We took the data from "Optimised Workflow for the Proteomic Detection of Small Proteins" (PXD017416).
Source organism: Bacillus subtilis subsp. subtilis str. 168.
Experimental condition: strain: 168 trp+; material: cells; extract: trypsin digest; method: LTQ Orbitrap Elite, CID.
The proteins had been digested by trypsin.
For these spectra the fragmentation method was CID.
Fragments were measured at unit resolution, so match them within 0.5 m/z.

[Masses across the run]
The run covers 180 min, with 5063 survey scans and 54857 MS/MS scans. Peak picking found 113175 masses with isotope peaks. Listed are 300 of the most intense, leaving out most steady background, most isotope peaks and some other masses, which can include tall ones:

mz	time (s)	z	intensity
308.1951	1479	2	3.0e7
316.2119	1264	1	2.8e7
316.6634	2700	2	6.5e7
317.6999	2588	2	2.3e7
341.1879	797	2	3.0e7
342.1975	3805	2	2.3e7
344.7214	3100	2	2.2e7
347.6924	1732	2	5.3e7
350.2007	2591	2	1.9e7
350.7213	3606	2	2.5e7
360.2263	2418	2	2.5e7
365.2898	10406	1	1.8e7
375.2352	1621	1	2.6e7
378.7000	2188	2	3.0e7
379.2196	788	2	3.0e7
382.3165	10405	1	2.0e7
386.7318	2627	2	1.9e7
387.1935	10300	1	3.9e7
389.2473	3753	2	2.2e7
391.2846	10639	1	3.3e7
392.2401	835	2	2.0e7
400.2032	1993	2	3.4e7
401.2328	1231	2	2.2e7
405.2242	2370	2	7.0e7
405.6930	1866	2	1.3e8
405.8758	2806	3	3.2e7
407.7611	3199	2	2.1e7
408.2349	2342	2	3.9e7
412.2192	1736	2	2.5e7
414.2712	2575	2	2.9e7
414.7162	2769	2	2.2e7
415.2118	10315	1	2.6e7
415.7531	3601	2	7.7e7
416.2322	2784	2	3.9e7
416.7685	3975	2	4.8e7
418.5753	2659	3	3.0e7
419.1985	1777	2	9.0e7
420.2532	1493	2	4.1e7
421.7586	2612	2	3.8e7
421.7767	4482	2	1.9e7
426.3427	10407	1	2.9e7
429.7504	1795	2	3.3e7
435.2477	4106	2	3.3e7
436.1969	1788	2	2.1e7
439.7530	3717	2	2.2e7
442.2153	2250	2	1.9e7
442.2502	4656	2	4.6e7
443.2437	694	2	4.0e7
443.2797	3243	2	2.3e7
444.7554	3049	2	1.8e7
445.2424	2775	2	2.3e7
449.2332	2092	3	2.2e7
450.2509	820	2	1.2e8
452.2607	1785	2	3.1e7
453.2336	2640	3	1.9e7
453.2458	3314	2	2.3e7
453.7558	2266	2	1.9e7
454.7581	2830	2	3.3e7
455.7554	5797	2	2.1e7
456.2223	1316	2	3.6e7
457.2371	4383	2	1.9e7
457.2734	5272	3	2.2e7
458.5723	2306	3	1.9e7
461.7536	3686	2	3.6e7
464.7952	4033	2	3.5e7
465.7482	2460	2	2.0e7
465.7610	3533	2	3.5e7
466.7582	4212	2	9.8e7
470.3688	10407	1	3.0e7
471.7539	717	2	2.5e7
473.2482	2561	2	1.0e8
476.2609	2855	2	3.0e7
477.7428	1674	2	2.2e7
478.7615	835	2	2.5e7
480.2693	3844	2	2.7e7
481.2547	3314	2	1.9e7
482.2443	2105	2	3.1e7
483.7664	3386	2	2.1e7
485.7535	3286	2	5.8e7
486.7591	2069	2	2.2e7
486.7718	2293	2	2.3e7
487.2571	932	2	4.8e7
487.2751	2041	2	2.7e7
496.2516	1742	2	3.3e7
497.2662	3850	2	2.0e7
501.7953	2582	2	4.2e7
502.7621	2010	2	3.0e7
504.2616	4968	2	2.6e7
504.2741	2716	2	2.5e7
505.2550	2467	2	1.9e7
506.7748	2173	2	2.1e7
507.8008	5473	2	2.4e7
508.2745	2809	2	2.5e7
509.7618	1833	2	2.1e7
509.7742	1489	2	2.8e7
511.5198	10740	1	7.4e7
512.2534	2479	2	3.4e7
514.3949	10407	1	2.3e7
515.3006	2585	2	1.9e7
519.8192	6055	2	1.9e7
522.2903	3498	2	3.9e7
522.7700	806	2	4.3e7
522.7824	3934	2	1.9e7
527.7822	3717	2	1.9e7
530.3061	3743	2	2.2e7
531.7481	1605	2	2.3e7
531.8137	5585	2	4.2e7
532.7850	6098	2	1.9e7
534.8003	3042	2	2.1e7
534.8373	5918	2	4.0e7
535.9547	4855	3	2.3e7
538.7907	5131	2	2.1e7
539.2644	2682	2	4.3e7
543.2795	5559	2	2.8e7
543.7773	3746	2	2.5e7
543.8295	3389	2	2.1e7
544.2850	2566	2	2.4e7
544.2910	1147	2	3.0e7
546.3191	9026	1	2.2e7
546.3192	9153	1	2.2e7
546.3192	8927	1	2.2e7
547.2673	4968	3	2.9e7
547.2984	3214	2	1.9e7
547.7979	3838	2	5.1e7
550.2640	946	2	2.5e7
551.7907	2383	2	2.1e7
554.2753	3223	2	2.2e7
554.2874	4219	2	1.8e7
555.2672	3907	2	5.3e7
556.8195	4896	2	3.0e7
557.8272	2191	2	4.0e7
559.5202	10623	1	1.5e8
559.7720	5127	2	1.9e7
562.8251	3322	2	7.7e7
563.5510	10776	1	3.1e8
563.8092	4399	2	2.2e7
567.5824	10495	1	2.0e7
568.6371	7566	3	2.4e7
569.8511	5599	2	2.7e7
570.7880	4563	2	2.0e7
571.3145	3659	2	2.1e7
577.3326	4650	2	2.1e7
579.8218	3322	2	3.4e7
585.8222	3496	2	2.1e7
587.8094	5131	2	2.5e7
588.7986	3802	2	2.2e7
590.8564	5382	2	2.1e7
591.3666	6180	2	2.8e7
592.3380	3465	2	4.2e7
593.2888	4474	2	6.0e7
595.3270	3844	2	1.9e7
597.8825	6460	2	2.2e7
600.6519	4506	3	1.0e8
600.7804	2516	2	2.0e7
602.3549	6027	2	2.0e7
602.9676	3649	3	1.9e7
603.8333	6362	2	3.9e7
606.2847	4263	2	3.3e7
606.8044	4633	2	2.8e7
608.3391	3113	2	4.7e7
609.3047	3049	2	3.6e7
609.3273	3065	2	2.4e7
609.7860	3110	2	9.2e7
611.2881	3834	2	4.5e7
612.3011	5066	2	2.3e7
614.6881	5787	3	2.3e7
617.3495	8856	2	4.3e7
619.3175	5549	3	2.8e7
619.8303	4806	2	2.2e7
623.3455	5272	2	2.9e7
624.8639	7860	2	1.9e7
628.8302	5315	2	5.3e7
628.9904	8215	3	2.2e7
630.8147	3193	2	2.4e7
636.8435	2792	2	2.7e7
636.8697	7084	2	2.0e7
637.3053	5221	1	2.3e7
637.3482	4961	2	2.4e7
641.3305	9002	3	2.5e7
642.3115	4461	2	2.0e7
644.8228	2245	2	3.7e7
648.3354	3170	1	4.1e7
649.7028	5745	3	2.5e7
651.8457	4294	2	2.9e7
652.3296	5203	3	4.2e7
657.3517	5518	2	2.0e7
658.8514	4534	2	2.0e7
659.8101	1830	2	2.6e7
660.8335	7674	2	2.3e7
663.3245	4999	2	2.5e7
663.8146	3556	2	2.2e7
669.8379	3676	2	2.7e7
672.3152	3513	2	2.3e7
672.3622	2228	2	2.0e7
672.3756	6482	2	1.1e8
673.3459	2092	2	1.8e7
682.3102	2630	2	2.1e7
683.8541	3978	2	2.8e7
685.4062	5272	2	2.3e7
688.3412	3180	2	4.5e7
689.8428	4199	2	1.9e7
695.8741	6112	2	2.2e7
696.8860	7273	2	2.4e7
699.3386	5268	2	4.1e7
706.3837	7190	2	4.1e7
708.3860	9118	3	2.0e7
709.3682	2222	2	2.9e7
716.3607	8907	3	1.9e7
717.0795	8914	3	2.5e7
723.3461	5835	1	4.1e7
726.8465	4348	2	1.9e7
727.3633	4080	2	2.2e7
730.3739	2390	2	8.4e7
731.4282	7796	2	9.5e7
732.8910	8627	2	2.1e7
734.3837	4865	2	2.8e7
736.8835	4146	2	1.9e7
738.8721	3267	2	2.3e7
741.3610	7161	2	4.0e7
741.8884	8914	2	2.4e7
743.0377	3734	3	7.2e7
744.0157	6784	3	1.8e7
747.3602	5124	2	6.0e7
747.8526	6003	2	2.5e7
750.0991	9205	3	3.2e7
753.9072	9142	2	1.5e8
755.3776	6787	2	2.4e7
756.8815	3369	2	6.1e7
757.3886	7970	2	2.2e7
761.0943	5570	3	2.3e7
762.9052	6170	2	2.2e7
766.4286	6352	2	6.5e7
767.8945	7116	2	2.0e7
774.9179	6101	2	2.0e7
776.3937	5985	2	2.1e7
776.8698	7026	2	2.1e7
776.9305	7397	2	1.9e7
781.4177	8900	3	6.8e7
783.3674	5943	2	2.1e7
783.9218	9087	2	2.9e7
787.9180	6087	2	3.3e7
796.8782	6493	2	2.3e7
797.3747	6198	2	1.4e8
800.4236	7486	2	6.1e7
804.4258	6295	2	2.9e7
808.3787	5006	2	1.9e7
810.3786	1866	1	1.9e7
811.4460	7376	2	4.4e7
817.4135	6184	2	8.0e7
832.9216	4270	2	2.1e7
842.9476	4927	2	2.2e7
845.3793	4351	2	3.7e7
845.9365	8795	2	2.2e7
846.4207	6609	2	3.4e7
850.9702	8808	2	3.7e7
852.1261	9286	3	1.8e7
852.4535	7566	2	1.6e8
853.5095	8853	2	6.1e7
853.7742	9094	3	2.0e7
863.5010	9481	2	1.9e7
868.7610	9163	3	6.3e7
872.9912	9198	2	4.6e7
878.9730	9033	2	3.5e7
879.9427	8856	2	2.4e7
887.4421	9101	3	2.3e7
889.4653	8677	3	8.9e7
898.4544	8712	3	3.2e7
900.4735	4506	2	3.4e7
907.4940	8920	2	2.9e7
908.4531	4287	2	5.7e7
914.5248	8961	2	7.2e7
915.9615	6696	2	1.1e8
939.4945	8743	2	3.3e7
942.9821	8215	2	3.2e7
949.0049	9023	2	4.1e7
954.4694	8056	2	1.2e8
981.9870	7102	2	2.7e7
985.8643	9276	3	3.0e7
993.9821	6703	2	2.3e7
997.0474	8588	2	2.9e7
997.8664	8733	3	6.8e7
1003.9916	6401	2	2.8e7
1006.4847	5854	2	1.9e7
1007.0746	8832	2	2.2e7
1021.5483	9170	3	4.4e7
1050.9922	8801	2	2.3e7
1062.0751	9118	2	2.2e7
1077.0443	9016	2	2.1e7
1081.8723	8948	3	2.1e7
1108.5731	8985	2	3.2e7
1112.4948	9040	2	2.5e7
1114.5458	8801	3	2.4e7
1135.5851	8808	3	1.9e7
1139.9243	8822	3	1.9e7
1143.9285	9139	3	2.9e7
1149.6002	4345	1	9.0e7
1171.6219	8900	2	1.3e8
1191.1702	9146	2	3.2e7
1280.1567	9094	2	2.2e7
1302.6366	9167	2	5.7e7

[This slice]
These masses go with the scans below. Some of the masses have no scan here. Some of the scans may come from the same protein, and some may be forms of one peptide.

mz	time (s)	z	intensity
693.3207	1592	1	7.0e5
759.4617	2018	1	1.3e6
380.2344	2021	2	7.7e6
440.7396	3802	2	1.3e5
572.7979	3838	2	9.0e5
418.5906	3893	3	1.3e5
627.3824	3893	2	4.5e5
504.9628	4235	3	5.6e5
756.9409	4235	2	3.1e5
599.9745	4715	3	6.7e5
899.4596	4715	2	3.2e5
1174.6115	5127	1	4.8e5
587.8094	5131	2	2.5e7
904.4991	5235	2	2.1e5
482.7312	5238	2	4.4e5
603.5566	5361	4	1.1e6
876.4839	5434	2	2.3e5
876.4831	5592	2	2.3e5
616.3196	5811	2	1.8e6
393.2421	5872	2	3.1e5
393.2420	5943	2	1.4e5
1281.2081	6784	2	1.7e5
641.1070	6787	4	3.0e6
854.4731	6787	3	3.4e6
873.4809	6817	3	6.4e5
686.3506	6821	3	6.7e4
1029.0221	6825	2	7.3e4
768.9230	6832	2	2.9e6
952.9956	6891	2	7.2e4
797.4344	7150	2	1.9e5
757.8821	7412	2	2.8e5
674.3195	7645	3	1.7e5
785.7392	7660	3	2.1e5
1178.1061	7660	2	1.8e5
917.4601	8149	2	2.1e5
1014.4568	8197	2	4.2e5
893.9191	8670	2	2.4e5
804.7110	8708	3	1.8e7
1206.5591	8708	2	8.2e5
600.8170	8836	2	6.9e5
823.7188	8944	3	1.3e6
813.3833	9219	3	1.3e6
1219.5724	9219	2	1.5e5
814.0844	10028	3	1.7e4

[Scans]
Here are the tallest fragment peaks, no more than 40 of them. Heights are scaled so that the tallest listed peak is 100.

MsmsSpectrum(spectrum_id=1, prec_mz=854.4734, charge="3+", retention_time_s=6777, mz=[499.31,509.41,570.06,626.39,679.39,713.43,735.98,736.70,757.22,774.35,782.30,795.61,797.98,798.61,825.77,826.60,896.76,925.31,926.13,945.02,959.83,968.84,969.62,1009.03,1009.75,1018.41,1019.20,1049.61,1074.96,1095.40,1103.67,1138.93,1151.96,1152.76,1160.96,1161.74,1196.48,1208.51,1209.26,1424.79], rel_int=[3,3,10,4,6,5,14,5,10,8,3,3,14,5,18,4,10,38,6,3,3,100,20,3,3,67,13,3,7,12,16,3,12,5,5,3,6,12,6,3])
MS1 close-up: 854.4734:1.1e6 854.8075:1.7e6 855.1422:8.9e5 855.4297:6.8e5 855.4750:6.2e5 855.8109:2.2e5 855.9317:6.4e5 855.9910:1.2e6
What each peak is:
570.06,y10++
757.22,y14++
825.77,y15++ +H
896.76,y17++ +AA
925.31,y18++ +G
968.84,y19++ +S
1018.41,y20++ +V
1074.96,y21++ +L
735.98,y22+++ +G
1160.96,y23++ +D
774.35,y23+++
1196.48,y24++ +A
797.98,y24+++
626.39,b7
1049.61,b12
1095.40,b23++
1208.51,b25++ +II
1009.03,y20-H2O++
509.41,b6-H2O
1151.96,b24++ or y23-H2O++
Rank 1: GLADGLVSGAAHSTADTVRPALQIIK, confident, 99%

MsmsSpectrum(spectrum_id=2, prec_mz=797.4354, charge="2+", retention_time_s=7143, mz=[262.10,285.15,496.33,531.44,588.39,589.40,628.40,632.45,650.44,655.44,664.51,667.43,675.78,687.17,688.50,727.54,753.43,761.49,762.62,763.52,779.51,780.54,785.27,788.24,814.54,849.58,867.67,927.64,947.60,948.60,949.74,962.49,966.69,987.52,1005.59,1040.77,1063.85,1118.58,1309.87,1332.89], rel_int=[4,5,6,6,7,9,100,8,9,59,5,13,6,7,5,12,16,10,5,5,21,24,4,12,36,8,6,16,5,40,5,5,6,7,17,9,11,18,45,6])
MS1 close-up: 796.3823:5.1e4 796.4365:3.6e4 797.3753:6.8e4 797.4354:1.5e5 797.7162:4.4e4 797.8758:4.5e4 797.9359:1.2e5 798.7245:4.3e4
What each peak is:
531.44,y4
628.40,y5 +P
727.54,y6 +V
814.54,y7 +S
927.64,y8 +I
1040.77,y9 +L
1309.87,y12 +PGD
655.44,y12++
285.15,b2 +(cam)-LN
667.43,b6
780.54,b7 +I
867.67,b8 +S
966.69,b9 +V
1063.85,b10 +P
650.44,b6-NH3
763.52,b7-NH3
849.58,b8-H2O
948.60,b9-H2O
788.24,precursor-H2O++
Rank 1: (cam)-LNPGDLISVPENIR, possible, 60%; another sequence or form, possible, 40%

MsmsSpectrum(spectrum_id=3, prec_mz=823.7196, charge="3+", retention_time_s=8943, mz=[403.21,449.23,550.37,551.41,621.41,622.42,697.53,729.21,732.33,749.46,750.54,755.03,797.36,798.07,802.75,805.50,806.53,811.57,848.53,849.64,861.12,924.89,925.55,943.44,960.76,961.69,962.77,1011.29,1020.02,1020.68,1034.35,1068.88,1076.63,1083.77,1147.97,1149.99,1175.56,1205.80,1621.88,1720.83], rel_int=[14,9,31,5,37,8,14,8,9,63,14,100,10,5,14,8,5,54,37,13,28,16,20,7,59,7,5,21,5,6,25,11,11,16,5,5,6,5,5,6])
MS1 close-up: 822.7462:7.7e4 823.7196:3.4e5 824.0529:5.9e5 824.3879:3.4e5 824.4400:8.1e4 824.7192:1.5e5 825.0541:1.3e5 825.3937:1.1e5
What each peak is:
403.21,y3 +VER
550.37,y4 +F
621.41,y5 +A
749.46,y6 +Q
848.53,y7 +V
1076.63,y9 +DL
1205.80,y10 +E
1011.29,y17++
1068.88,y18++ +D
1149.99,y19++ +Y
449.23,b3 +(cam)-IYD
755.03,b12++
1621.88,b13 +L
811.57,b13++
1720.83,b14 +V
861.12,b14++
924.89,b15++ +Q
960.76,b16++ +A
1034.35,b17++ +F
1083.77,b18++ +V
1147.97,b19++ +E
732.33,y6-NH3
697.53,y12++ or b11++
802.75,b13-H2O++ or b13-NH3++
551.41,y4 isotope
622.42,y5 isotope
750.54,y6 isotope
849.64,y7 isotope
Rank 1: (cam)-IYDPHTYEGMEDLVQAFVER, probable, 85%; another sequence or form, unlikely, 15%

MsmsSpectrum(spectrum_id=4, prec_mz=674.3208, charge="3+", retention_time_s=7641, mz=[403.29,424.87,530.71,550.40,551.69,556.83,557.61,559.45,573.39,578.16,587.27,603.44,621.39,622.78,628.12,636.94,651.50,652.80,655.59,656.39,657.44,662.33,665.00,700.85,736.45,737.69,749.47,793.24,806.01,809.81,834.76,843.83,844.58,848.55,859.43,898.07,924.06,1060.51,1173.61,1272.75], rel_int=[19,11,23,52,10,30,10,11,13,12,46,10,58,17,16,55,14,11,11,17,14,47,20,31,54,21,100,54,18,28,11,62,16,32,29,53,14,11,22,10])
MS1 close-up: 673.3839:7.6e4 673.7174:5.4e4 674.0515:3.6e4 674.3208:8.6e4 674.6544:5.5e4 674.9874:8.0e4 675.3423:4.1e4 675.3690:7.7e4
Against scan 3, the neutral mass is about 448.20 Da lighter. Recurring here: scan 3's y3, y4, y5, y6 and y7. Shifted by that mass, divided by the ion's charge: scan 3's b12++ to 530.71 (b9++ here), b13 to 1173.61 (b10 here), b13++ to 587.27 (b10++ here), b14 to 1272.75 (b11 here), b14++ to 636.94 (b11++ here).
What each peak is:
403.29,y3 +VER
550.40,y4 +F
621.39,y5 +A
749.47,y6 +Q
848.55,y7 +V
424.87,y7++
843.83,y14++
1060.51,b9
530.71,b9++
1173.61,b10 +L
587.27,b10++
1272.75,b11 +V
636.94,b11++
700.85,b12++ +Q
736.45,b13++ +A
809.81,b14++ +F
859.43,b15++ +V
924.06,b16++ +E
603.44,y10++ or y5-H2O
Rank 1: PHTYEGMEDLVQAFVER, confident, 99%

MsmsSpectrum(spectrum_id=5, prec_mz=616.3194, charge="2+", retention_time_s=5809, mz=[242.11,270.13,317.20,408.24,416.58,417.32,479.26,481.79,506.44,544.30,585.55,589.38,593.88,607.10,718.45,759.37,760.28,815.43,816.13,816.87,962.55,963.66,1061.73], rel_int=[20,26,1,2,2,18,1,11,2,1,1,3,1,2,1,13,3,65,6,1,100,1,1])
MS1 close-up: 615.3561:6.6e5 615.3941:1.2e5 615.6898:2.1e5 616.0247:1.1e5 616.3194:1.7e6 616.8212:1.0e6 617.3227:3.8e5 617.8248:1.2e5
What each peak is:
589.38,y5
815.43,y7 +PE
962.55,y8 +F
481.79,y8++
270.13,b2 +(cam)-IV
417.32,b3 +F
242.11,a2
963.66,y8 isotope
Rank 1: (cam)-IVFPEGLDER, likely, 80%; another sequence or form, unlikely, 20%

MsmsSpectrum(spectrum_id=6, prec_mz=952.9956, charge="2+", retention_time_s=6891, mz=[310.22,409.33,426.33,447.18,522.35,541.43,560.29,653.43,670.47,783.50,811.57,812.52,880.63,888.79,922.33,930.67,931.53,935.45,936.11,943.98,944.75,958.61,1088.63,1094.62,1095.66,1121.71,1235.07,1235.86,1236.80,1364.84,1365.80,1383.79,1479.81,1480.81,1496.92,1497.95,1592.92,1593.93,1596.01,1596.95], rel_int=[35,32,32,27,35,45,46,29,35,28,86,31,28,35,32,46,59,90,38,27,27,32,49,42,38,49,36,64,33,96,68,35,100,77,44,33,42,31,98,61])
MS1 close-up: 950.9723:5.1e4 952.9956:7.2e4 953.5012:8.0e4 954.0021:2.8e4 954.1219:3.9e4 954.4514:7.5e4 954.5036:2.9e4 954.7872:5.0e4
What each peak is:
310.22,y2 +YK
409.33,y3 +V
522.35,y4 +L
811.57,y7 +GTM
958.61,y8 +F
1121.71,y9 +Y
1235.86,y10 +N
1364.84,y11 +E
1479.81,y12 +D
1592.92,y13 +L
426.33,b4
541.43,b5 +D
670.47,b6 +E
1094.62,b9 +NYF
1383.79,b12 +GTM
1496.92,b13 +L
1596.01,b14 +V
653.43,b6-NH3 or y5
943.98,precursor-H2O++
812.52,y7 isotope
1236.80,y10 isotope
1365.80,y11 isotope
1480.81,y12 isotope
1497.95,b13 isotope
1593.93,y13 isotope
1596.95,b14 isotope
Rank 1: KALLDENYFGTMLVYK, confident, 99%

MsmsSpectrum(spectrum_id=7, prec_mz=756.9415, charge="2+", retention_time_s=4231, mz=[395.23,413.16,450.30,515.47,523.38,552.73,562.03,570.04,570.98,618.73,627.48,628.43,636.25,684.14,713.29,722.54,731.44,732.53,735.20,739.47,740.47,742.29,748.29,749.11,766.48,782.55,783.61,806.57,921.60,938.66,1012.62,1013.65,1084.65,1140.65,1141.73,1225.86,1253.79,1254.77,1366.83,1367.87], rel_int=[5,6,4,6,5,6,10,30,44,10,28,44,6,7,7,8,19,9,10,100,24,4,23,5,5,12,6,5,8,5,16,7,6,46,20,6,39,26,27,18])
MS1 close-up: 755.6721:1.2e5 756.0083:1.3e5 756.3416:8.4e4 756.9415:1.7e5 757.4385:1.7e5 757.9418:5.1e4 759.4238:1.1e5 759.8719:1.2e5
Relative to scan 1, the neutral mass is about 1048.53 Da lighter. The peaks in common include scan 1's y10++. Shifted by that mass, divided by the ion's charge: that scan's b23++ to 570.98 (b11++ here), b25++ to 684.14 (b13++ here).
What each peak is:
782.55,y7
938.66,y8 +R
570.04,y10++ +TV
1253.79,y11 +D
731.44,b7
450.30,b9++ +PA
1012.62,b10 +L
1140.65,b11 +Q
570.98,b11++
1366.83,b13 +II
684.14,b13++
921.60,y8-NH3
627.48,y11++ or b12++
748.29,precursor-H2O++
732.53,b7 isotope
783.61,y7 isotope
1013.65,b10 isotope
1141.73,b11 isotope
1254.77,y11 isotope
1367.87,b13 isotope
Rank 1: STADTVRPALQIIK, confident, 99%

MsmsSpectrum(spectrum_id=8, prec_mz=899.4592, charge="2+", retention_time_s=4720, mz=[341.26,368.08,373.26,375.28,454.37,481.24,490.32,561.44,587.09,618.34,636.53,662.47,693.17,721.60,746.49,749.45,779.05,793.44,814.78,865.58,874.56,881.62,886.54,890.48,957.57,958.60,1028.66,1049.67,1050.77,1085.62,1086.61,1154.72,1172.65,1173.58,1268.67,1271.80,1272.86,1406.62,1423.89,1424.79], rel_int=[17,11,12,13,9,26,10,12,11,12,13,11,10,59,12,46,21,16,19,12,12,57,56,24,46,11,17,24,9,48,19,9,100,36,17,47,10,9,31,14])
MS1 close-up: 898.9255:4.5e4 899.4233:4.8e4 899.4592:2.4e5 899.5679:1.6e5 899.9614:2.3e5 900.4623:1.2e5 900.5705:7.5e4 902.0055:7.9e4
Compared with scan 1, the neutral mass is about 763.49 Da lighter. The peaks in common include that scan's b12. Shifted by that mass, divided by the ion's charge: scan 1's y19++ to 587.09 (y12++ here), y20++ to 636.53 (y13++ here), y21++ to 693.17 (y14++ here), y23++ to 779.05 (y16++ here), y24++ to 814.78 (y17++ here).
What each peak is:
375.28,y3 +TVR
490.32,y4 +D
561.44,y5 +A
662.47,y6 +T
749.45,y7 +S
886.54,y8 +H
957.57,y9 +A
1028.66,y10 +A
1085.62,y11 +G
1172.65,y12 +S
587.09,y12++
1271.80,y13 +V
636.53,y13++
693.17,y14++ +L
721.60,y15++ +G
779.05,y16++ +D
814.78,y17++ +A
1049.67,b12
1423.89,b16
1154.72,y12-H2O
890.48,precursor-H2O++
958.60,y9 isotope
1050.77,b12 isotope
1086.61,y11 isotope
1173.58,y12 isotope
1272.86,y13 isotope
Rank 1: GLADGLVSGAAHSTADTVR, confident, 99%

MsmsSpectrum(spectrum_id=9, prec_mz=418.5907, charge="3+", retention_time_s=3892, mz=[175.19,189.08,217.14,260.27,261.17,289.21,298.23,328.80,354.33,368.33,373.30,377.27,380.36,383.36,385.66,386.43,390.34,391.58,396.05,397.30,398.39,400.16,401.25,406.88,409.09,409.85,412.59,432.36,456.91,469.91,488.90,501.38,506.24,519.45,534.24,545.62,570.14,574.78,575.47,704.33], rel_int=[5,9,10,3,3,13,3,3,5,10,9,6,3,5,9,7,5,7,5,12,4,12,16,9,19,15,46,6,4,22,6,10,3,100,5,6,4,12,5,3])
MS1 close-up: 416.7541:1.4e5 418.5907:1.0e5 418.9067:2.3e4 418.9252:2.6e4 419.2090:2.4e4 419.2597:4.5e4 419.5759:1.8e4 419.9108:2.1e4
What each peak is:
260.27,y2 +IK
373.30,y3 +I
501.38,y4 +Q
469.91,y8++
519.45,y9++ +V
570.14,y10++ +T
217.14,b2 +DT
377.27,b7++
298.23,b3-H2O
368.33,b7-H2O++
189.08,a2
412.59,precursor-H2O+++
Rank 1: DTVRPALQIIK, confident, 99%

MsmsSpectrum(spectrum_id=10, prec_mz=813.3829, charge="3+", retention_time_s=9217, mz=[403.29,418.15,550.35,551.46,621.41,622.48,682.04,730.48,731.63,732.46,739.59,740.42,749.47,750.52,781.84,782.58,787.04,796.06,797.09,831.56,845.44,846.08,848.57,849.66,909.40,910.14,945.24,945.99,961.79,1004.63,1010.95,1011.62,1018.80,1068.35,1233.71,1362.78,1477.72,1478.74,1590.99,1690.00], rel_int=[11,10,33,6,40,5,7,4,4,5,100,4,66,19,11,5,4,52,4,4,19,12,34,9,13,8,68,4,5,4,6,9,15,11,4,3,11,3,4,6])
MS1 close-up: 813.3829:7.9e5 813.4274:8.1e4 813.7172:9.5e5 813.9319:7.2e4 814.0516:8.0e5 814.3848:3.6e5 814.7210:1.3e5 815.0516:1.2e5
Relative to scan 3, this peptide measures about 31.01 Da lighter. The peaks in common include that scan's y3, y4, y5, y6, y7 and y17++. Moved by the same mass, divided by the ion's charge: scan 3's b3 to 418.15, b12++ to 739.59, b13++ to 796.06, b14 to 1690.00, b14++ to 845.44.
What each peak is:
403.29,y3 +VER
550.35,y4 +F
621.41,y5 +A
749.47,y6 +Q
848.57,y7 +V
961.79,y8 +L
1010.95,y17++
418.15,b3 +(+26)-IYD
1233.71,b10
1362.78,b11 +E
682.04,b11++
1477.72,b12 +D
739.59,b12++
796.06,b13++ +L
1690.00,b14 +V
845.44,b14++
909.40,b15++ +Q
945.24,b16++ +A
1018.80,b17++ +F
1068.35,b18++ +V
732.46,y6-NH3
831.56,y7-NH3
730.48,b12-H2O++
787.04,b13-H2O++
551.46,y4 isotope
622.48,y5 isotope
750.52,y6 isotope
849.66,y7 isotope
1478.74,b12 isotope
Rank 1: (+26)-IYDPHTYEGMEDLVQAFVER, likely, 80%; another sequence or form, unlikely, 20%

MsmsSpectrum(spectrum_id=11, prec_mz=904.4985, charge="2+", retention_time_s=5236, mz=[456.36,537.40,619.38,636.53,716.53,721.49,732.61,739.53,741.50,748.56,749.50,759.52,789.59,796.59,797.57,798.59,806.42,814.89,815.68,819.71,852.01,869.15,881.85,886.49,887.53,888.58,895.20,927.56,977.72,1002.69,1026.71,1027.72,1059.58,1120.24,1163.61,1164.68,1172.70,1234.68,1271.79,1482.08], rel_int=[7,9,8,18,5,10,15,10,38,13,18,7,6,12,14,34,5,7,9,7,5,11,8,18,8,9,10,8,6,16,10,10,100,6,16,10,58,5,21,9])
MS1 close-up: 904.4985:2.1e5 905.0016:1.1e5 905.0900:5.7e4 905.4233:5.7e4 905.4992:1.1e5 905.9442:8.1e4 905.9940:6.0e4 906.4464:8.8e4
What each peak is:
759.52,y6
888.58,y7 +E
1002.69,y8 +N
1059.58,y9 +G
1172.70,y10 +I
1271.79,y11 +V
1482.08,y13 +PI
798.59,y14++ +N
537.40,b5
636.53,b6 +V
749.50,b7 +I
1163.61,b11
619.38,b6-NH3
732.61,b7-NH3
789.59,b8-NH3
741.50,y13++ or y6-H2O
1164.68,b11 isotope
Rank 1: VLNPIVIGNENE(cam)IQAK, possible, 60%; VLNPIVIGNE(cam)NEIQAK, unlikely, 5%; another sequence or form, unlikely, 35%
These differ only in where the modification sits.

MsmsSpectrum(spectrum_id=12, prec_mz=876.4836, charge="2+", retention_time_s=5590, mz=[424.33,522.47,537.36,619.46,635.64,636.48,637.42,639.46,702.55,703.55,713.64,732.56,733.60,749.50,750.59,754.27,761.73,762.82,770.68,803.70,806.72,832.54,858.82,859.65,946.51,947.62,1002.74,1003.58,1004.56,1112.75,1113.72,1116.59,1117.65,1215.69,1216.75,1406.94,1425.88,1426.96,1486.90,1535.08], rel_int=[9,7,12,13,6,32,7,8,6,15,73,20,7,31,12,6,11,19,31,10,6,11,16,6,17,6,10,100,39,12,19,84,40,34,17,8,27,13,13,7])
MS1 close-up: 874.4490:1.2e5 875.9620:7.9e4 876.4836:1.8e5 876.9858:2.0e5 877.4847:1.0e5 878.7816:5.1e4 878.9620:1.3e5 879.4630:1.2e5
What each peak is:
703.55,y6
832.54,y7 +E
946.51,y8 +N
1003.58,y9 +G
1116.59,y10 +I
1215.69,y11 +V
1425.88,y13 +PI
713.64,y13++
770.68,y14++ +N
424.33,b4
537.36,b5 +I
636.48,b6 +V
749.50,b7 +I
806.72,b8 +G
1406.94,b13
619.46,b6-NH3
732.56,b7-NH3
637.42,b6 isotope
733.60,b7-NH3 isotope
750.59,b7 isotope
947.62,y8 isotope
1004.56,y9 isotope
1117.65,y10 isotope
1216.75,y11 isotope
1426.96,y13 isotope
Rank 1: VLNPIVIGNEN(deam)EIQAK, likely, 70%; VLNPIVIGNENEIQ(deam)AK, unlikely, 15%; VLNPIVIGN(deam)ENEIQAK, unlikely, 10%
These differ only in where the modification sits.

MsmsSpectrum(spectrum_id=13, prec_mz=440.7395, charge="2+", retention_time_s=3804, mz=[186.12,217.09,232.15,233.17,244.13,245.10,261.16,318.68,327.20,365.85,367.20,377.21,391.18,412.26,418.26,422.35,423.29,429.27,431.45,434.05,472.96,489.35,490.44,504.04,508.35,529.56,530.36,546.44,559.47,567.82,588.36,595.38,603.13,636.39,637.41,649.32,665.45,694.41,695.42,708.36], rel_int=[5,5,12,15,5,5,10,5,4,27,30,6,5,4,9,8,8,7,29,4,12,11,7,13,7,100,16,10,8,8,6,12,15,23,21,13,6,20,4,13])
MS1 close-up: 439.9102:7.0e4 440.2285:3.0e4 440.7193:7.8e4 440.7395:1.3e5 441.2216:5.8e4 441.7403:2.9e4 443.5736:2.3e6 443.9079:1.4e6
What each peak is:
377.21,y3 +MAR
244.13,b3 +SGV
391.18,b4 +F
Rank 1: SGVFIMAR, possible, 50%; another sequence or form, possible, 50%

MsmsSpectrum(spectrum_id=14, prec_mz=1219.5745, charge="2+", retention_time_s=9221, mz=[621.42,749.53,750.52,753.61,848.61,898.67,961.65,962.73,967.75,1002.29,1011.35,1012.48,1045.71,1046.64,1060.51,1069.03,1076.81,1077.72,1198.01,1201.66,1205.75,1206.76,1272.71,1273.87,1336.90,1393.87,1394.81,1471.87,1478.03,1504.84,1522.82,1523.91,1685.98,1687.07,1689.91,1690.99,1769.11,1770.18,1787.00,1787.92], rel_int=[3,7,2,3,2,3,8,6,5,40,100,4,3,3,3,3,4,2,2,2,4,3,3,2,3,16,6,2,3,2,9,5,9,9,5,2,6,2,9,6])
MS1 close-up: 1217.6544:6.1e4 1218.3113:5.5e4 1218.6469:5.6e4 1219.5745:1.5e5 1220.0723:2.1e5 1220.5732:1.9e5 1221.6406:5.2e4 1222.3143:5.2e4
Compared with scan 3, this peptide measures about 31.00 Da lighter. Shared peaks include scan 3's y5, y6, y7, y9, y10 and y17++. Moved by the same mass: that scan's b14 to 1689.91.
What each peak is:
621.42,y5
749.53,y6 +Q
848.61,y7 +V
961.65,y8 +L
1076.81,y9 +D
1205.75,y10 +E
1336.90,y11 +M
1393.87,y12 +G
1522.82,y13 +E
1685.98,y14 +Y
1787.00,y15 +T
1011.35,y17++ +PH
1045.71,b8
1689.91,b14
1504.84,y13-H2O
1002.29,y17-H2O++
898.67,b7-H2O
750.52,y6 isotope
1077.72,y9 isotope
1206.76,y10 isotope
1394.81,y12 isotope
1523.91,y13 isotope
1687.07,y14 isotope
1690.99,b14 isotope
1787.92,y15 isotope
Rank 1: (+26)-IYDPHTYEGMEDLVQAFVER, probable, 85%; another sequence or form, unlikely, 15%

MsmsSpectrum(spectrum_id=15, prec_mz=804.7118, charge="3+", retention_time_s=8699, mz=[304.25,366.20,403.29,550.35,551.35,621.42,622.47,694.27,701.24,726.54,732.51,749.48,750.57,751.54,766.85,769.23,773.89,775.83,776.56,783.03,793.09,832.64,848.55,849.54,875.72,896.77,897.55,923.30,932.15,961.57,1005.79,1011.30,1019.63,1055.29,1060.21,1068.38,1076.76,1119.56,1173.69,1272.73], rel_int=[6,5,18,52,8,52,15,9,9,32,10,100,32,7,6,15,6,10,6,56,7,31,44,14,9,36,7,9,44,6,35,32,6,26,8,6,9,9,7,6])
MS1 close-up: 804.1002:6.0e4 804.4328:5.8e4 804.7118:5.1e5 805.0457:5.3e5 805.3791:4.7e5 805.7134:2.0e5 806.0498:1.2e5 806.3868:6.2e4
Relative to scan 3, this peptide measures about 57.02 Da lighter. The peaks in common include scan 3's y3, y4, y5, y6, y7, y9, y17++ and y18++. Moved by the same mass, divided by the ion's charge: that scan's b12++ to 726.54, b13++ to 783.03, b14++ to 832.64, b15++ to 896.77, b16++ to 932.15.
What each peak is:
304.25,y2 +ER
403.29,y3 +V
550.35,y4 +F
621.42,y5 +A
749.48,y6 +Q
848.55,y7 +V
961.57,y8 +L
1076.76,y9 +D
1011.30,y17++
1068.38,y18++ +D
1019.63,b8
726.54,b12++
783.03,b13++ +L
832.64,b14++ +V
896.77,b15++ +Q
932.15,b16++ +A
1005.79,b17++ +F
1055.29,b18++ +V
1119.56,b19++ +E
732.51,y6-NH3
773.89,b13-H2O++
923.30,b16-H2O++ or b16-NH3++
551.35,y4 isotope
622.47,y5 isotope
750.57,y6 isotope
849.54,y7 isotope
Rank 1: IYDPHTYEGMEDLVQAFVER, confident, 99%

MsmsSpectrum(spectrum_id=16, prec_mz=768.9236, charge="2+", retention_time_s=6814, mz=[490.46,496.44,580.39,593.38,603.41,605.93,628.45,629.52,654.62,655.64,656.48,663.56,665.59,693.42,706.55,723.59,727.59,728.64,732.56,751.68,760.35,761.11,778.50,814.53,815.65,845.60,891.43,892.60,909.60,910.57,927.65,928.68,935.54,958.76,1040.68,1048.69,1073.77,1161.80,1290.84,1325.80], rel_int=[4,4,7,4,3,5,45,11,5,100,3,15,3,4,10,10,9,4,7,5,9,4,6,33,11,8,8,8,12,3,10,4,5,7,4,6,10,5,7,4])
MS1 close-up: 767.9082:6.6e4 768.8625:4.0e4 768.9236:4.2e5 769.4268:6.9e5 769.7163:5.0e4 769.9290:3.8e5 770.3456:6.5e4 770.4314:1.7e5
What each peak is:
628.45,y5
727.59,y6 +V
814.53,y7 +S
927.65,y8 +I
1040.68,y9 +L
655.64,y12++ +PGD
723.59,b7
909.60,b9 +SV
593.38,b6-NH3
706.55,b7-NH3
892.60,b9-NH3
760.35,precursor-H2O++
629.52,y5 isotope
728.64,y6 isotope
815.65,y7 isotope
928.68,y8 isotope
Rank 1: LNPGDLISVPENIR, probable, 90%

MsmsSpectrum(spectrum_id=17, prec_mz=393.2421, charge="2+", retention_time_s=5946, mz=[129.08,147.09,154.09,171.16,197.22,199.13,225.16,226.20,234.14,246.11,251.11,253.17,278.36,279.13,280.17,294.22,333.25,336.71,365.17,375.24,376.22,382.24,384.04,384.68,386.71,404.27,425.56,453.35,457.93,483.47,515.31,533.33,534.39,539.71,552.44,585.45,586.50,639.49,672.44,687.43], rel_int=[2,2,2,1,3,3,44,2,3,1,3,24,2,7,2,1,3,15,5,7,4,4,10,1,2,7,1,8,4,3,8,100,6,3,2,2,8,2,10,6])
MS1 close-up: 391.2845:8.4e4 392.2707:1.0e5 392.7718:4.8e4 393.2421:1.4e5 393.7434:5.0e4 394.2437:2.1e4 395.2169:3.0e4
What each peak is: none
Rank 1: unassigned

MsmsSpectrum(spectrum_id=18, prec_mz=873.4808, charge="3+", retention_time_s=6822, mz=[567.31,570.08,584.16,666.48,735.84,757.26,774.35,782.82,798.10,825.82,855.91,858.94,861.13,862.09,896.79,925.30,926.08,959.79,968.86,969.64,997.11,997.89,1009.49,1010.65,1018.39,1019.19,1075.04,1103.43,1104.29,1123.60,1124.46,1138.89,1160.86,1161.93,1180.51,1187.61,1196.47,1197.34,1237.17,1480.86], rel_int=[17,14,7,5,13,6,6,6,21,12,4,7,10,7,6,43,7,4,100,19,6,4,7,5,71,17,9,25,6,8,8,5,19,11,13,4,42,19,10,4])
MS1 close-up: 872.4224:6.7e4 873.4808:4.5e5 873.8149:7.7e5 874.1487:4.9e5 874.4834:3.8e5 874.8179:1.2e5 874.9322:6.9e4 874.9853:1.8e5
Relative to scan 1, the neutral mass is about 57.02 Da heavier. Recurring here: scan 1's y19++, y20++, y21++, y22+++, y23++, y23+++, y24++ and y24+++. Moved by the same mass, divided by the ion's charge: scan 1's b23++ to 1123.60.
What each peak is:
1138.89,y10
570.08,y10++
757.26,y14++
825.82,y15++ +H
861.13,y16++ +A
896.79,y17++ +A
925.30,y18++ +G
968.86,y19++ +S
1018.39,y20++ +V
1075.04,y21++ +L
1103.43,y22++ +G
735.84,y22+++
1160.86,y23++ +D
774.35,y23+++
1196.47,y24++ +A
798.10,y24+++
584.16,b6
1480.86,b16
1123.60,b23++
1180.51,b24++ +I
Rank 1: (cam)-GLADGLVSGAAHSTADTVRPALQIIK, possible, 60%; another sequence or form, possible, 40%

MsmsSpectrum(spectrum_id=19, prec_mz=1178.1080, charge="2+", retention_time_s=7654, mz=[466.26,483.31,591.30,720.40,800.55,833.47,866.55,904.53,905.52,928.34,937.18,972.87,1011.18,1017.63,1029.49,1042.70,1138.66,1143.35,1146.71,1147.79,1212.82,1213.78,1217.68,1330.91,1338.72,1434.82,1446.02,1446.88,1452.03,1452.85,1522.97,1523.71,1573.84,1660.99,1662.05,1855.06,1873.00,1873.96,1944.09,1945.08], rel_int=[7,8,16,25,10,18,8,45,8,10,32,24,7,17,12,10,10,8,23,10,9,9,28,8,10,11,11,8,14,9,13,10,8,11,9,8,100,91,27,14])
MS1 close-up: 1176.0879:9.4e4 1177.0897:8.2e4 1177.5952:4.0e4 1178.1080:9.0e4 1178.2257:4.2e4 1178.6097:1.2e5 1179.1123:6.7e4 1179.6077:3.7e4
What each peak is:
591.30,y6
720.40,y7 +E
833.47,y8 +I
904.53,y9 +A
1017.63,y10 +I
1146.71,y11 +E
1217.68,y12 +A
1330.91,y13 +L
1446.02,y14 +D
1573.84,y15 +Q
1660.99,y16 +S
1873.00,y18 +PD
937.18,y18++
1944.09,y19 +A
972.87,y19++
1029.49,y20++ +I
483.31,b5
1138.66,b11
1338.72,b13 +AE
1522.97,b15 +IA
1855.06,y18-H2O
466.26,b5-NH3
1434.82,b14-NH3
905.52,y9 isotope
1147.79,y11 isotope
1446.88,y14 isotope
1662.05,y16 isotope
1873.96,y18 isotope
1945.08,y19 isotope
Rank 1: AINIAPDSQDLAEIAIESANTAK, confident, 99%

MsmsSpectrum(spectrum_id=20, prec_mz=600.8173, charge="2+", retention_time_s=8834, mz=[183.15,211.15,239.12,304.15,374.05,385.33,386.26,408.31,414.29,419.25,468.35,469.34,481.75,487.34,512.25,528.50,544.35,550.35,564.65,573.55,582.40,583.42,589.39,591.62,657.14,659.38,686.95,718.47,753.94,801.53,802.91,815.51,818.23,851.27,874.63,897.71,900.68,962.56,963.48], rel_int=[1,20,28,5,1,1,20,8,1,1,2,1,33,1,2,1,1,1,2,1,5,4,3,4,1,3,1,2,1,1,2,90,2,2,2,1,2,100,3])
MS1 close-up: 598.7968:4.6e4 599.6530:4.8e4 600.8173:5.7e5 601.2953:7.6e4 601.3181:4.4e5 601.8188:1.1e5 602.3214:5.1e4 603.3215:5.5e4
What each peak is:
304.15,y2 +ER
589.39,y5 +GLD
815.51,y7 +PE
408.31,y7++
962.56,y8 +F
481.75,y8++
239.12,b2 +(+26)-IV
386.26,b3 +F
211.15,a2
963.48,y8 isotope
Rank 1: (+26)-IVFPEGLDER, possible, 55%; another sequence or form, possible, 45%

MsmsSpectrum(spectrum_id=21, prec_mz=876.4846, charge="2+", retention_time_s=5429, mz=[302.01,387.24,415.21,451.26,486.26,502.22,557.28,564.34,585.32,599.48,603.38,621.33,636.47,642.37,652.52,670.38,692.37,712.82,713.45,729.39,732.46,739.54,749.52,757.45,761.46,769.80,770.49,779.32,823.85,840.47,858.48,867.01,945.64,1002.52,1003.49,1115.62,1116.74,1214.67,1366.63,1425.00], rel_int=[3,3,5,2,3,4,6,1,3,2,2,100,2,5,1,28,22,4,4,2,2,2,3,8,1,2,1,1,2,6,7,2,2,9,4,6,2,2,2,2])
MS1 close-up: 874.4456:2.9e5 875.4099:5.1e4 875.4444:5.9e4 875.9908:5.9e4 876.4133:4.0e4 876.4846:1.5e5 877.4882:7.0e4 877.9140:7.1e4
What each peak is:
1002.52,y9
1115.62,y10 +I
712.82,y13++ +PIV
636.47,b6
749.52,b7 +I
732.46,b7-NH3
1003.49,y9 isotope
1116.74,y10 isotope
Rank 1: VLNPIVIGNENEIQAK isolated at M+1, possible, 40%; another sequence or form, possible, 60%

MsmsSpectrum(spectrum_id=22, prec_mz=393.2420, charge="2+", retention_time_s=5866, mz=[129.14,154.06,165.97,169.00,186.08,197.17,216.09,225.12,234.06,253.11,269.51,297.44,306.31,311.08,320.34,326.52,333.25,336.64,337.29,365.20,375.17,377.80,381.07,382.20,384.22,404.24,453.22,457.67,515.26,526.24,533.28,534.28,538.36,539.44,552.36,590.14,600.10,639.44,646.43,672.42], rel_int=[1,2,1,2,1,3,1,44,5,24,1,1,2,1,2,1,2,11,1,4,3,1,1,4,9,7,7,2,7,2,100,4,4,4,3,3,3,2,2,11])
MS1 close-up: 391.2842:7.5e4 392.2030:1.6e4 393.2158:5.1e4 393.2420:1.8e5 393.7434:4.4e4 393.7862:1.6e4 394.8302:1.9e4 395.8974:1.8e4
What each peak is:
234.06,y2 +SK
404.24,y4 +AV
533.28,y5 +E
253.11,b2 +(+26)-IL
382.20,b3 +E
453.22,b4 +A
552.36,b5 +V
639.44,b6 +S
515.26,y5-H2O
365.20,b3-NH3
225.12,a2
384.22,precursor-H2O++
Rank 1: (+26)-ILEAVSK, possible, 45%; another sequence or form, possible, 55%

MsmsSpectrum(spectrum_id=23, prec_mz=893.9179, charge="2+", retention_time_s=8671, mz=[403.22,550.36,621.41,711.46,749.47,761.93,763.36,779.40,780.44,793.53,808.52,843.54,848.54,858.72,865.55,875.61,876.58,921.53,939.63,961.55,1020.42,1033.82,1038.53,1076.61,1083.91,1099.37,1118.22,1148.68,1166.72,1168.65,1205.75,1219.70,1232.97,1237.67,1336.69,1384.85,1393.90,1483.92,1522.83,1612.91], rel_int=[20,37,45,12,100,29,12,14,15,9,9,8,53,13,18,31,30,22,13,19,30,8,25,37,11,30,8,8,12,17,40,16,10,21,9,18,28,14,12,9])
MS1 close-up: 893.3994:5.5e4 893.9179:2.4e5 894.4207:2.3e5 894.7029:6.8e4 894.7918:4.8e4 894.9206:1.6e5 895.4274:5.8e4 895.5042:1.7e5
Relative to scan 4, the neutral mass is about 234.12 Da lighter. Shared peaks include that scan's y3, y4, y5, y6, y7 and y14++. Shifted by that mass: that scan's b10 to 939.63 (b8 here), b11 to 1038.53 (b9 here).
What each peak is:
403.22,y3 +VER
550.36,y4 +F
621.41,y5 +A
749.47,y6 +Q
848.54,y7 +V
961.55,y8 +L
1076.61,y9 +D
1205.75,y10 +E
1336.69,y11 +M
1393.90,y12 +G
1522.83,y13 +E
761.93,y13++
843.54,y14++ +Y
711.46,b6
939.63,b8 +DL
1038.53,b9 +V
1166.72,b10 +Q
1237.67,b11 +A
1384.85,b12 +F
1483.92,b13 +V
1612.91,b14 +E
808.52,b7-H2O
921.53,b8-H2O
1020.42,b9-H2O
1148.68,b10-H2O
1219.70,b11-H2O
Rank 1: TYEGMEDLVQAFVER, confident, 99%

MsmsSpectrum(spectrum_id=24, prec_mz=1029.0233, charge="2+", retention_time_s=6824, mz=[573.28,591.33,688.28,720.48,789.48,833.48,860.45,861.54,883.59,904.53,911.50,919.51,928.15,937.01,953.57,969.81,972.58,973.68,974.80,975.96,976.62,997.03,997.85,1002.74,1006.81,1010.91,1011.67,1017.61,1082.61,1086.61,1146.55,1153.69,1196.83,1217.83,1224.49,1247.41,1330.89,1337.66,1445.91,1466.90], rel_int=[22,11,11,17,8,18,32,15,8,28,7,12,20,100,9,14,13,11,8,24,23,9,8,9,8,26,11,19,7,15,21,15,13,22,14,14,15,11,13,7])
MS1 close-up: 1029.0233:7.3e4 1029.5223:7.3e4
Against scan 19, the neutral mass is about 298.17 Da lighter. The peaks in common include that scan's y9, y10, y11, y12, y13, y14, y18++ and y19++. Shifted by that mass: that scan's b15 to 1224.49 (b12 here).
What each peak is:
591.33,y6
720.48,y7 +E
833.48,y8 +I
904.53,y9 +A
1017.61,y10 +I
1146.55,y11 +E
1217.83,y12 +A
1330.89,y13 +L
1445.91,y14 +D
937.01,y18++
972.58,y19++ +A
911.50,b9
1153.69,b11 +EI
1224.49,b12 +A
1337.66,b13 +I
1466.90,b14 +E
573.28,y6-H2O
883.59,a9
Rank 1: IAPDSQDLAEIAIESANTAK, confident, 99%

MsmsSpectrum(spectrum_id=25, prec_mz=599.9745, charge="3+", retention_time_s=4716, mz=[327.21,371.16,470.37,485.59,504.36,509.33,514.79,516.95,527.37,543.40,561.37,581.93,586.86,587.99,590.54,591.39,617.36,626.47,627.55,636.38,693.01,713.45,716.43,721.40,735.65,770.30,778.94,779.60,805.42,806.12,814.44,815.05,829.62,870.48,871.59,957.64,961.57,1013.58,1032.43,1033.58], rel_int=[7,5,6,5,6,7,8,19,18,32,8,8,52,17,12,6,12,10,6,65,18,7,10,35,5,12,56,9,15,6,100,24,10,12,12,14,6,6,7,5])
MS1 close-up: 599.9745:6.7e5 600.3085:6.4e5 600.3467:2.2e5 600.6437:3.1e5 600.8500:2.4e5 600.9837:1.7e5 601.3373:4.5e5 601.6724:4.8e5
The same neutral mass as scan 8, in a different charge state and at about the same time. Recurring here: scan 8's y5, y9, y12++, y13++, y14++, y15++, y16++ and y17++.
What each peak is:
561.37,y5
957.64,y9
514.79,y10++ +A
586.86,y12++ +SG
636.38,y13++ +V
693.01,y14++ +L
721.40,y15++ +G
778.94,y16++ +D
814.44,y17++ +A
527.37,b6
626.47,b7 +V
713.45,b8 +S
470.37,y9-H2O++
805.42,y17-H2O++
509.33,b6-H2O
543.40,y11++ or y17+++
Rank 1: GLADGLVSGAAHSTADTVR, confident, 99%

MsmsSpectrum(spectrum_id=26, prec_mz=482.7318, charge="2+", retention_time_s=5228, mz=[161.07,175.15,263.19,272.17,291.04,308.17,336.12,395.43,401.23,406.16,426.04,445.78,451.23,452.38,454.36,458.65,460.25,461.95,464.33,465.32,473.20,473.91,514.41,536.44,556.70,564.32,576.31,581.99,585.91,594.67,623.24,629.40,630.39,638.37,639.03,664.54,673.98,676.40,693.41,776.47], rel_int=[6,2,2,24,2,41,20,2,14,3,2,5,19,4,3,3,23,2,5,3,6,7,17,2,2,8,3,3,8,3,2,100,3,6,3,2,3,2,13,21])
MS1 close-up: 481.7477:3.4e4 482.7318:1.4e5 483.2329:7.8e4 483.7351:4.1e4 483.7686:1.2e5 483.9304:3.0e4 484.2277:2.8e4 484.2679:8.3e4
What each peak is:
175.15,y1 +R
272.17,y2 +P
401.23,y3 +E
514.41,y4 +I
629.40,y5 +D
776.47,y6 +F
336.12,b2 +(cam)-MF
451.23,b3 +D
564.32,b4 +I
693.41,b5 +E
161.07,a1
308.17,a2
473.91,precursor-H2O++
452.38,b3 isotope
630.39,y5 isotope
Rank 1: (cam)-MFDIEPR, probable, 85%; M(cam)FDIEPR, unlikely, 5%
These differ only in where the modification sits.

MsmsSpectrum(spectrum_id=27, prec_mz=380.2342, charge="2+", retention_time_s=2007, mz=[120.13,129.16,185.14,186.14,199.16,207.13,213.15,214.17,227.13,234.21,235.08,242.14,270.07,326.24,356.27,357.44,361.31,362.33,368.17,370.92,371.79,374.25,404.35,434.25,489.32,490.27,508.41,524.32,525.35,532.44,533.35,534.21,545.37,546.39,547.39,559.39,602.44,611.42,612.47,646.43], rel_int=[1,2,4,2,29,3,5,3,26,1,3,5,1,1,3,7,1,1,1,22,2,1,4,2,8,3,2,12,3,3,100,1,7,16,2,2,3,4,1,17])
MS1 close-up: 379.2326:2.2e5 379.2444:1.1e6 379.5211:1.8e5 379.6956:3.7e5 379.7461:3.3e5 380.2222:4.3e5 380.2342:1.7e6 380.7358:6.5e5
What each peak is:
234.21,y2 +SK
404.35,y4 +AV
533.35,y5 +E
646.43,y6 +L
227.13,b2 +IL
356.27,b3 +E
199.16,a2
534.21,y5 isotope
Rank 1: ILEAVSK, probable, 95%

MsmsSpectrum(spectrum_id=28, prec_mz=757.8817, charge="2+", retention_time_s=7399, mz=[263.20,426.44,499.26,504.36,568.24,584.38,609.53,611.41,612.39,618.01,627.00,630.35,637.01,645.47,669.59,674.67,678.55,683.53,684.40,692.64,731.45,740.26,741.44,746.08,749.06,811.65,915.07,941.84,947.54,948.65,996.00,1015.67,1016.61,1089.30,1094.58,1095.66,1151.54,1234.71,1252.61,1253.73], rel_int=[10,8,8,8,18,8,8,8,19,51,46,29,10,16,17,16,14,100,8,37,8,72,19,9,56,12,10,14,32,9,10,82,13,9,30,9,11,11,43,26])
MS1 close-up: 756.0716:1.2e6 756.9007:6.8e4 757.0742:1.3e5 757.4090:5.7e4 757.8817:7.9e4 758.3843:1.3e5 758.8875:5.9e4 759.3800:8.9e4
Relative to scan 6, this peptide measures about 390.23 Da lighter. The peaks in common include that scan's b4 and b9. Moved by the same mass: scan 6's y8 to 568.24 (y5 here), y9 to 731.45 (y6 here), y12 to 1089.30 (y9 here).
What each peak is:
263.20,y2 +ML
568.24,y5 +FGT
731.45,y6 +Y
1089.30,y9 +DEN
426.44,b4
947.54,b8
1094.58,b9 +F
1151.54,b10 +G
1252.61,b11 +T
627.00,b11++
692.64,b12++ +M
749.06,precursor-H2O++
948.65,b8 isotope
1095.66,b9 isotope
1253.73,b11 isotope
Rank 1: KALLDENYFGTML, confident, 99%

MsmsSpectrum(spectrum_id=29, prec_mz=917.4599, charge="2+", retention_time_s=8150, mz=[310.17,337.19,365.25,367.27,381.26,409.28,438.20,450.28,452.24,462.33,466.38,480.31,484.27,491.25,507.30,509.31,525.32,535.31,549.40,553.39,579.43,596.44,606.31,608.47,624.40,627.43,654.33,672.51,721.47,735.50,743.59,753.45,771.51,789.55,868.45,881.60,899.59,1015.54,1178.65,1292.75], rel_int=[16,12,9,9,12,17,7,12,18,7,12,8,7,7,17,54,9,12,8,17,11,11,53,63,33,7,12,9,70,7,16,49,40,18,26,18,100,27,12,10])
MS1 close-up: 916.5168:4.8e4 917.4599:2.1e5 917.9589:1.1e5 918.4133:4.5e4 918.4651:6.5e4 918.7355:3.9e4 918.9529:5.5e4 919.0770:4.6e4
What each peak is:
310.17,y2 +YK
409.28,y3 +V
868.45,y7
1015.54,y8 +F
1178.65,y9 +Y
1292.75,y10 +N
Rank 1: ALLDENYFGTM(cam)LVYK, unlikely, 35%; another sequence or form, likely, 65%

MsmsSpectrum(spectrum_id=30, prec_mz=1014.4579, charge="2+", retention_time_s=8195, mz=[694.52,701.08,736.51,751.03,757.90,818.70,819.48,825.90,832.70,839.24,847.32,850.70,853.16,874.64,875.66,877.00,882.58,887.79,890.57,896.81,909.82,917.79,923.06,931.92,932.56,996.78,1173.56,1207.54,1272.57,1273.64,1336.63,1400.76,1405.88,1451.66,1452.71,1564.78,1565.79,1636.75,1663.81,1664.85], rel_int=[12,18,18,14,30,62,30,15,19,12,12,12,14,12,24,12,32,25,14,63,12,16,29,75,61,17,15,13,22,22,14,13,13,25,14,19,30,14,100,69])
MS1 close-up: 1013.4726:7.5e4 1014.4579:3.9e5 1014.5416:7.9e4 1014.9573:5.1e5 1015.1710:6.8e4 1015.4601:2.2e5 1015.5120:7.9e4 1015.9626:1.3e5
Compared with scan 15, this peptide measures about 384.21 Da lighter. The peaks in common include scan 15's b14++, b15++ and b16++. Shifted by that mass, divided by the ion's charge: scan 15's y17++ to 818.70 (y14++ here).
What each peak is:
1636.75,y14
818.70,y14++
890.57,b7
1207.54,b10 +EGM
1336.63,b11 +E
1451.66,b12 +D
1564.78,b13 +L
1663.81,b14 +V
832.70,b14++
896.81,b15++ +Q
931.92,b16++ +A
1452.71,b12 isotope
1664.85,b14 isotope
Rank 1: IYDPHTYEGMEDLVQAF, confident, 99%

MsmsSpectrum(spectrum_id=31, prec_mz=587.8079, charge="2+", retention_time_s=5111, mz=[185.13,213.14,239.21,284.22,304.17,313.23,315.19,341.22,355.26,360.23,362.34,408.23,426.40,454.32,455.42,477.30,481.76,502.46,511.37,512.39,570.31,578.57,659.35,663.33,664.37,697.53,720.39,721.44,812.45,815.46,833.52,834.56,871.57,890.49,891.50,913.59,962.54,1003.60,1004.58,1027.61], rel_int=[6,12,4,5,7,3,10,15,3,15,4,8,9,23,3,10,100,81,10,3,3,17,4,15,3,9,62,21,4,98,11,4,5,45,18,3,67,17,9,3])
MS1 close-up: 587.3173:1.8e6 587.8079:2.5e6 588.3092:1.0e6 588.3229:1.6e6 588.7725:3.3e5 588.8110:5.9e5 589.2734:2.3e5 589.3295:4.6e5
What each peak is:
304.17,y2 +ER
815.46,y7
408.23,y7++
962.54,y8 +F
481.76,y8++
213.14,b2 +IV
360.23,b3 +F
871.57,b8
185.13,a2
578.57,precursor-H2O++
Rank 1: IVFPEGLDER, probable, 90%

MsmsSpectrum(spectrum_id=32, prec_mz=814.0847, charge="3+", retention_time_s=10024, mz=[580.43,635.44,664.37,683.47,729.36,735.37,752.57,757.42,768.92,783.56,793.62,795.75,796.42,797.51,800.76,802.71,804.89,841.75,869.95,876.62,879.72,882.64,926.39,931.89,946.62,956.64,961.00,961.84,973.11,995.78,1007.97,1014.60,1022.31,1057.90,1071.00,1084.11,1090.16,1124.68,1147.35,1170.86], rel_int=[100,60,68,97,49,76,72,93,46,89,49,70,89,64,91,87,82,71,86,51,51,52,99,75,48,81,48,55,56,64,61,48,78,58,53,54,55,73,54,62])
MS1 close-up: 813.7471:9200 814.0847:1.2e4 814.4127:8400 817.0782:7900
What each peak is: none
Rank 1: no confident match

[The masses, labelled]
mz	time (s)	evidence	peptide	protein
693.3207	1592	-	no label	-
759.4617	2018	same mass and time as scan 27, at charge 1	ILEAVSK	pta
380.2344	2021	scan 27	ILEAVSK	pta
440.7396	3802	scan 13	SGVFIMAR (uncertain)	pta, if the peptide is right
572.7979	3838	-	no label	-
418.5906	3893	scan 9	DTVRPALQIIK	pta
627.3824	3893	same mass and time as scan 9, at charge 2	DTVRPALQIIK	pta
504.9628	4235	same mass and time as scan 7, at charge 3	STADTVRPALQIIK	pta
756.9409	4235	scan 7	STADTVRPALQIIK	pta
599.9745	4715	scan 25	GLADGLVSGAAHSTADTVR	pta
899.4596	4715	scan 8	GLADGLVSGAAHSTADTVR	pta
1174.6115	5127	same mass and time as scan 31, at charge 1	IVFPEGLDER	pta
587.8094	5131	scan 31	IVFPEGLDER	pta
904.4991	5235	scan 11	VLNPIVIGNENE(cam)IQAK (uncertain)	pta, if the peptide is right
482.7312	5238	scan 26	(cam)-MFDIEPR (site uncertain)	pta
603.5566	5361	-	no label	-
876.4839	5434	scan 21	VLNPIVIGNENEIQAK isolated at M+1 (only a guess)	pta, if the peptide is right
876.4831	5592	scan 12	VLNPIVIGNEN(deam)EIQAK (site uncertain)	pta
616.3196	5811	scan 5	(cam)-IVFPEGLDER (uncertain)	pta, if the peptide is right
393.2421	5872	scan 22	(+26)-ILEAVSK (only a guess)	pta, if the peptide is right
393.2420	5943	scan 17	no label	-
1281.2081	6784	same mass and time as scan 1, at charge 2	GLADGLVSGAAHSTADTVRPALQIIK	pta
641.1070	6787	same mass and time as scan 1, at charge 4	GLADGLVSGAAHSTADTVRPALQIIK	pta
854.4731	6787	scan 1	GLADGLVSGAAHSTADTVRPALQIIK	pta
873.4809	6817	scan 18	(cam)-GLADGLVSGAAHSTADTVRPALQIIK (uncertain)	pta, if the peptide is right
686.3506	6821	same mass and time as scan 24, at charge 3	IAPDSQDLAEIAIESANTAK	pta
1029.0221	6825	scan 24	IAPDSQDLAEIAIESANTAK	pta
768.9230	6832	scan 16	LNPGDLISVPENIR	mtnD
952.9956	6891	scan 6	KALLDENYFGTMLVYK	pta
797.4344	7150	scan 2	(cam)-LNPGDLISVPENIR (uncertain)	mtnD, if the peptide is right
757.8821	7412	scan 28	KALLDENYFGTML	pta
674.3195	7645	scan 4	PHTYEGMEDLVQAFVER	pta
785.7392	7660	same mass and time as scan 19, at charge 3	AINIAPDSQDLAEIAIESANTAK	pta
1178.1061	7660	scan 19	AINIAPDSQDLAEIAIESANTAK	pta
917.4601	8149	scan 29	ALLDENYFGTM(cam)LVYK (only a guess)	pta, if the peptide is right
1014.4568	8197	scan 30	IYDPHTYEGMEDLVQAF	pta
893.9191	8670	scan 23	TYEGMEDLVQAFVER	pta
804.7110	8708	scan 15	IYDPHTYEGMEDLVQAFVER	pta
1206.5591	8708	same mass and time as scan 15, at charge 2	IYDPHTYEGMEDLVQAFVER	pta
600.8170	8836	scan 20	(+26)-IVFPEGLDER (uncertain)	pta, if the peptide is right
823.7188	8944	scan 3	(cam)-IYDPHTYEGMEDLVQAFVER	pta
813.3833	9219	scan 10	(+26)-IYDPHTYEGMEDLVQAFVER (uncertain)	pta, if the peptide is right
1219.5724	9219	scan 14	(+26)-IYDPHTYEGMEDLVQAFVER	pta
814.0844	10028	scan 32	no label	-

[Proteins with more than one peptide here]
- Scans 1, 3, 4, 6, 7, 8, 9, 12, 14, 15, 19, 23, 24, 25, 26, 27, 28, 30 and 31: 16 peptides of Phosphate acetyltransferase (pta, P39646). These scans cover residues 19-35, 41-56, 69-88, 100-141 and 168-197 of its 323 residues. Scans 5, 10, 11, 13, 18, 20, 21, 22 and 29 may belong here too.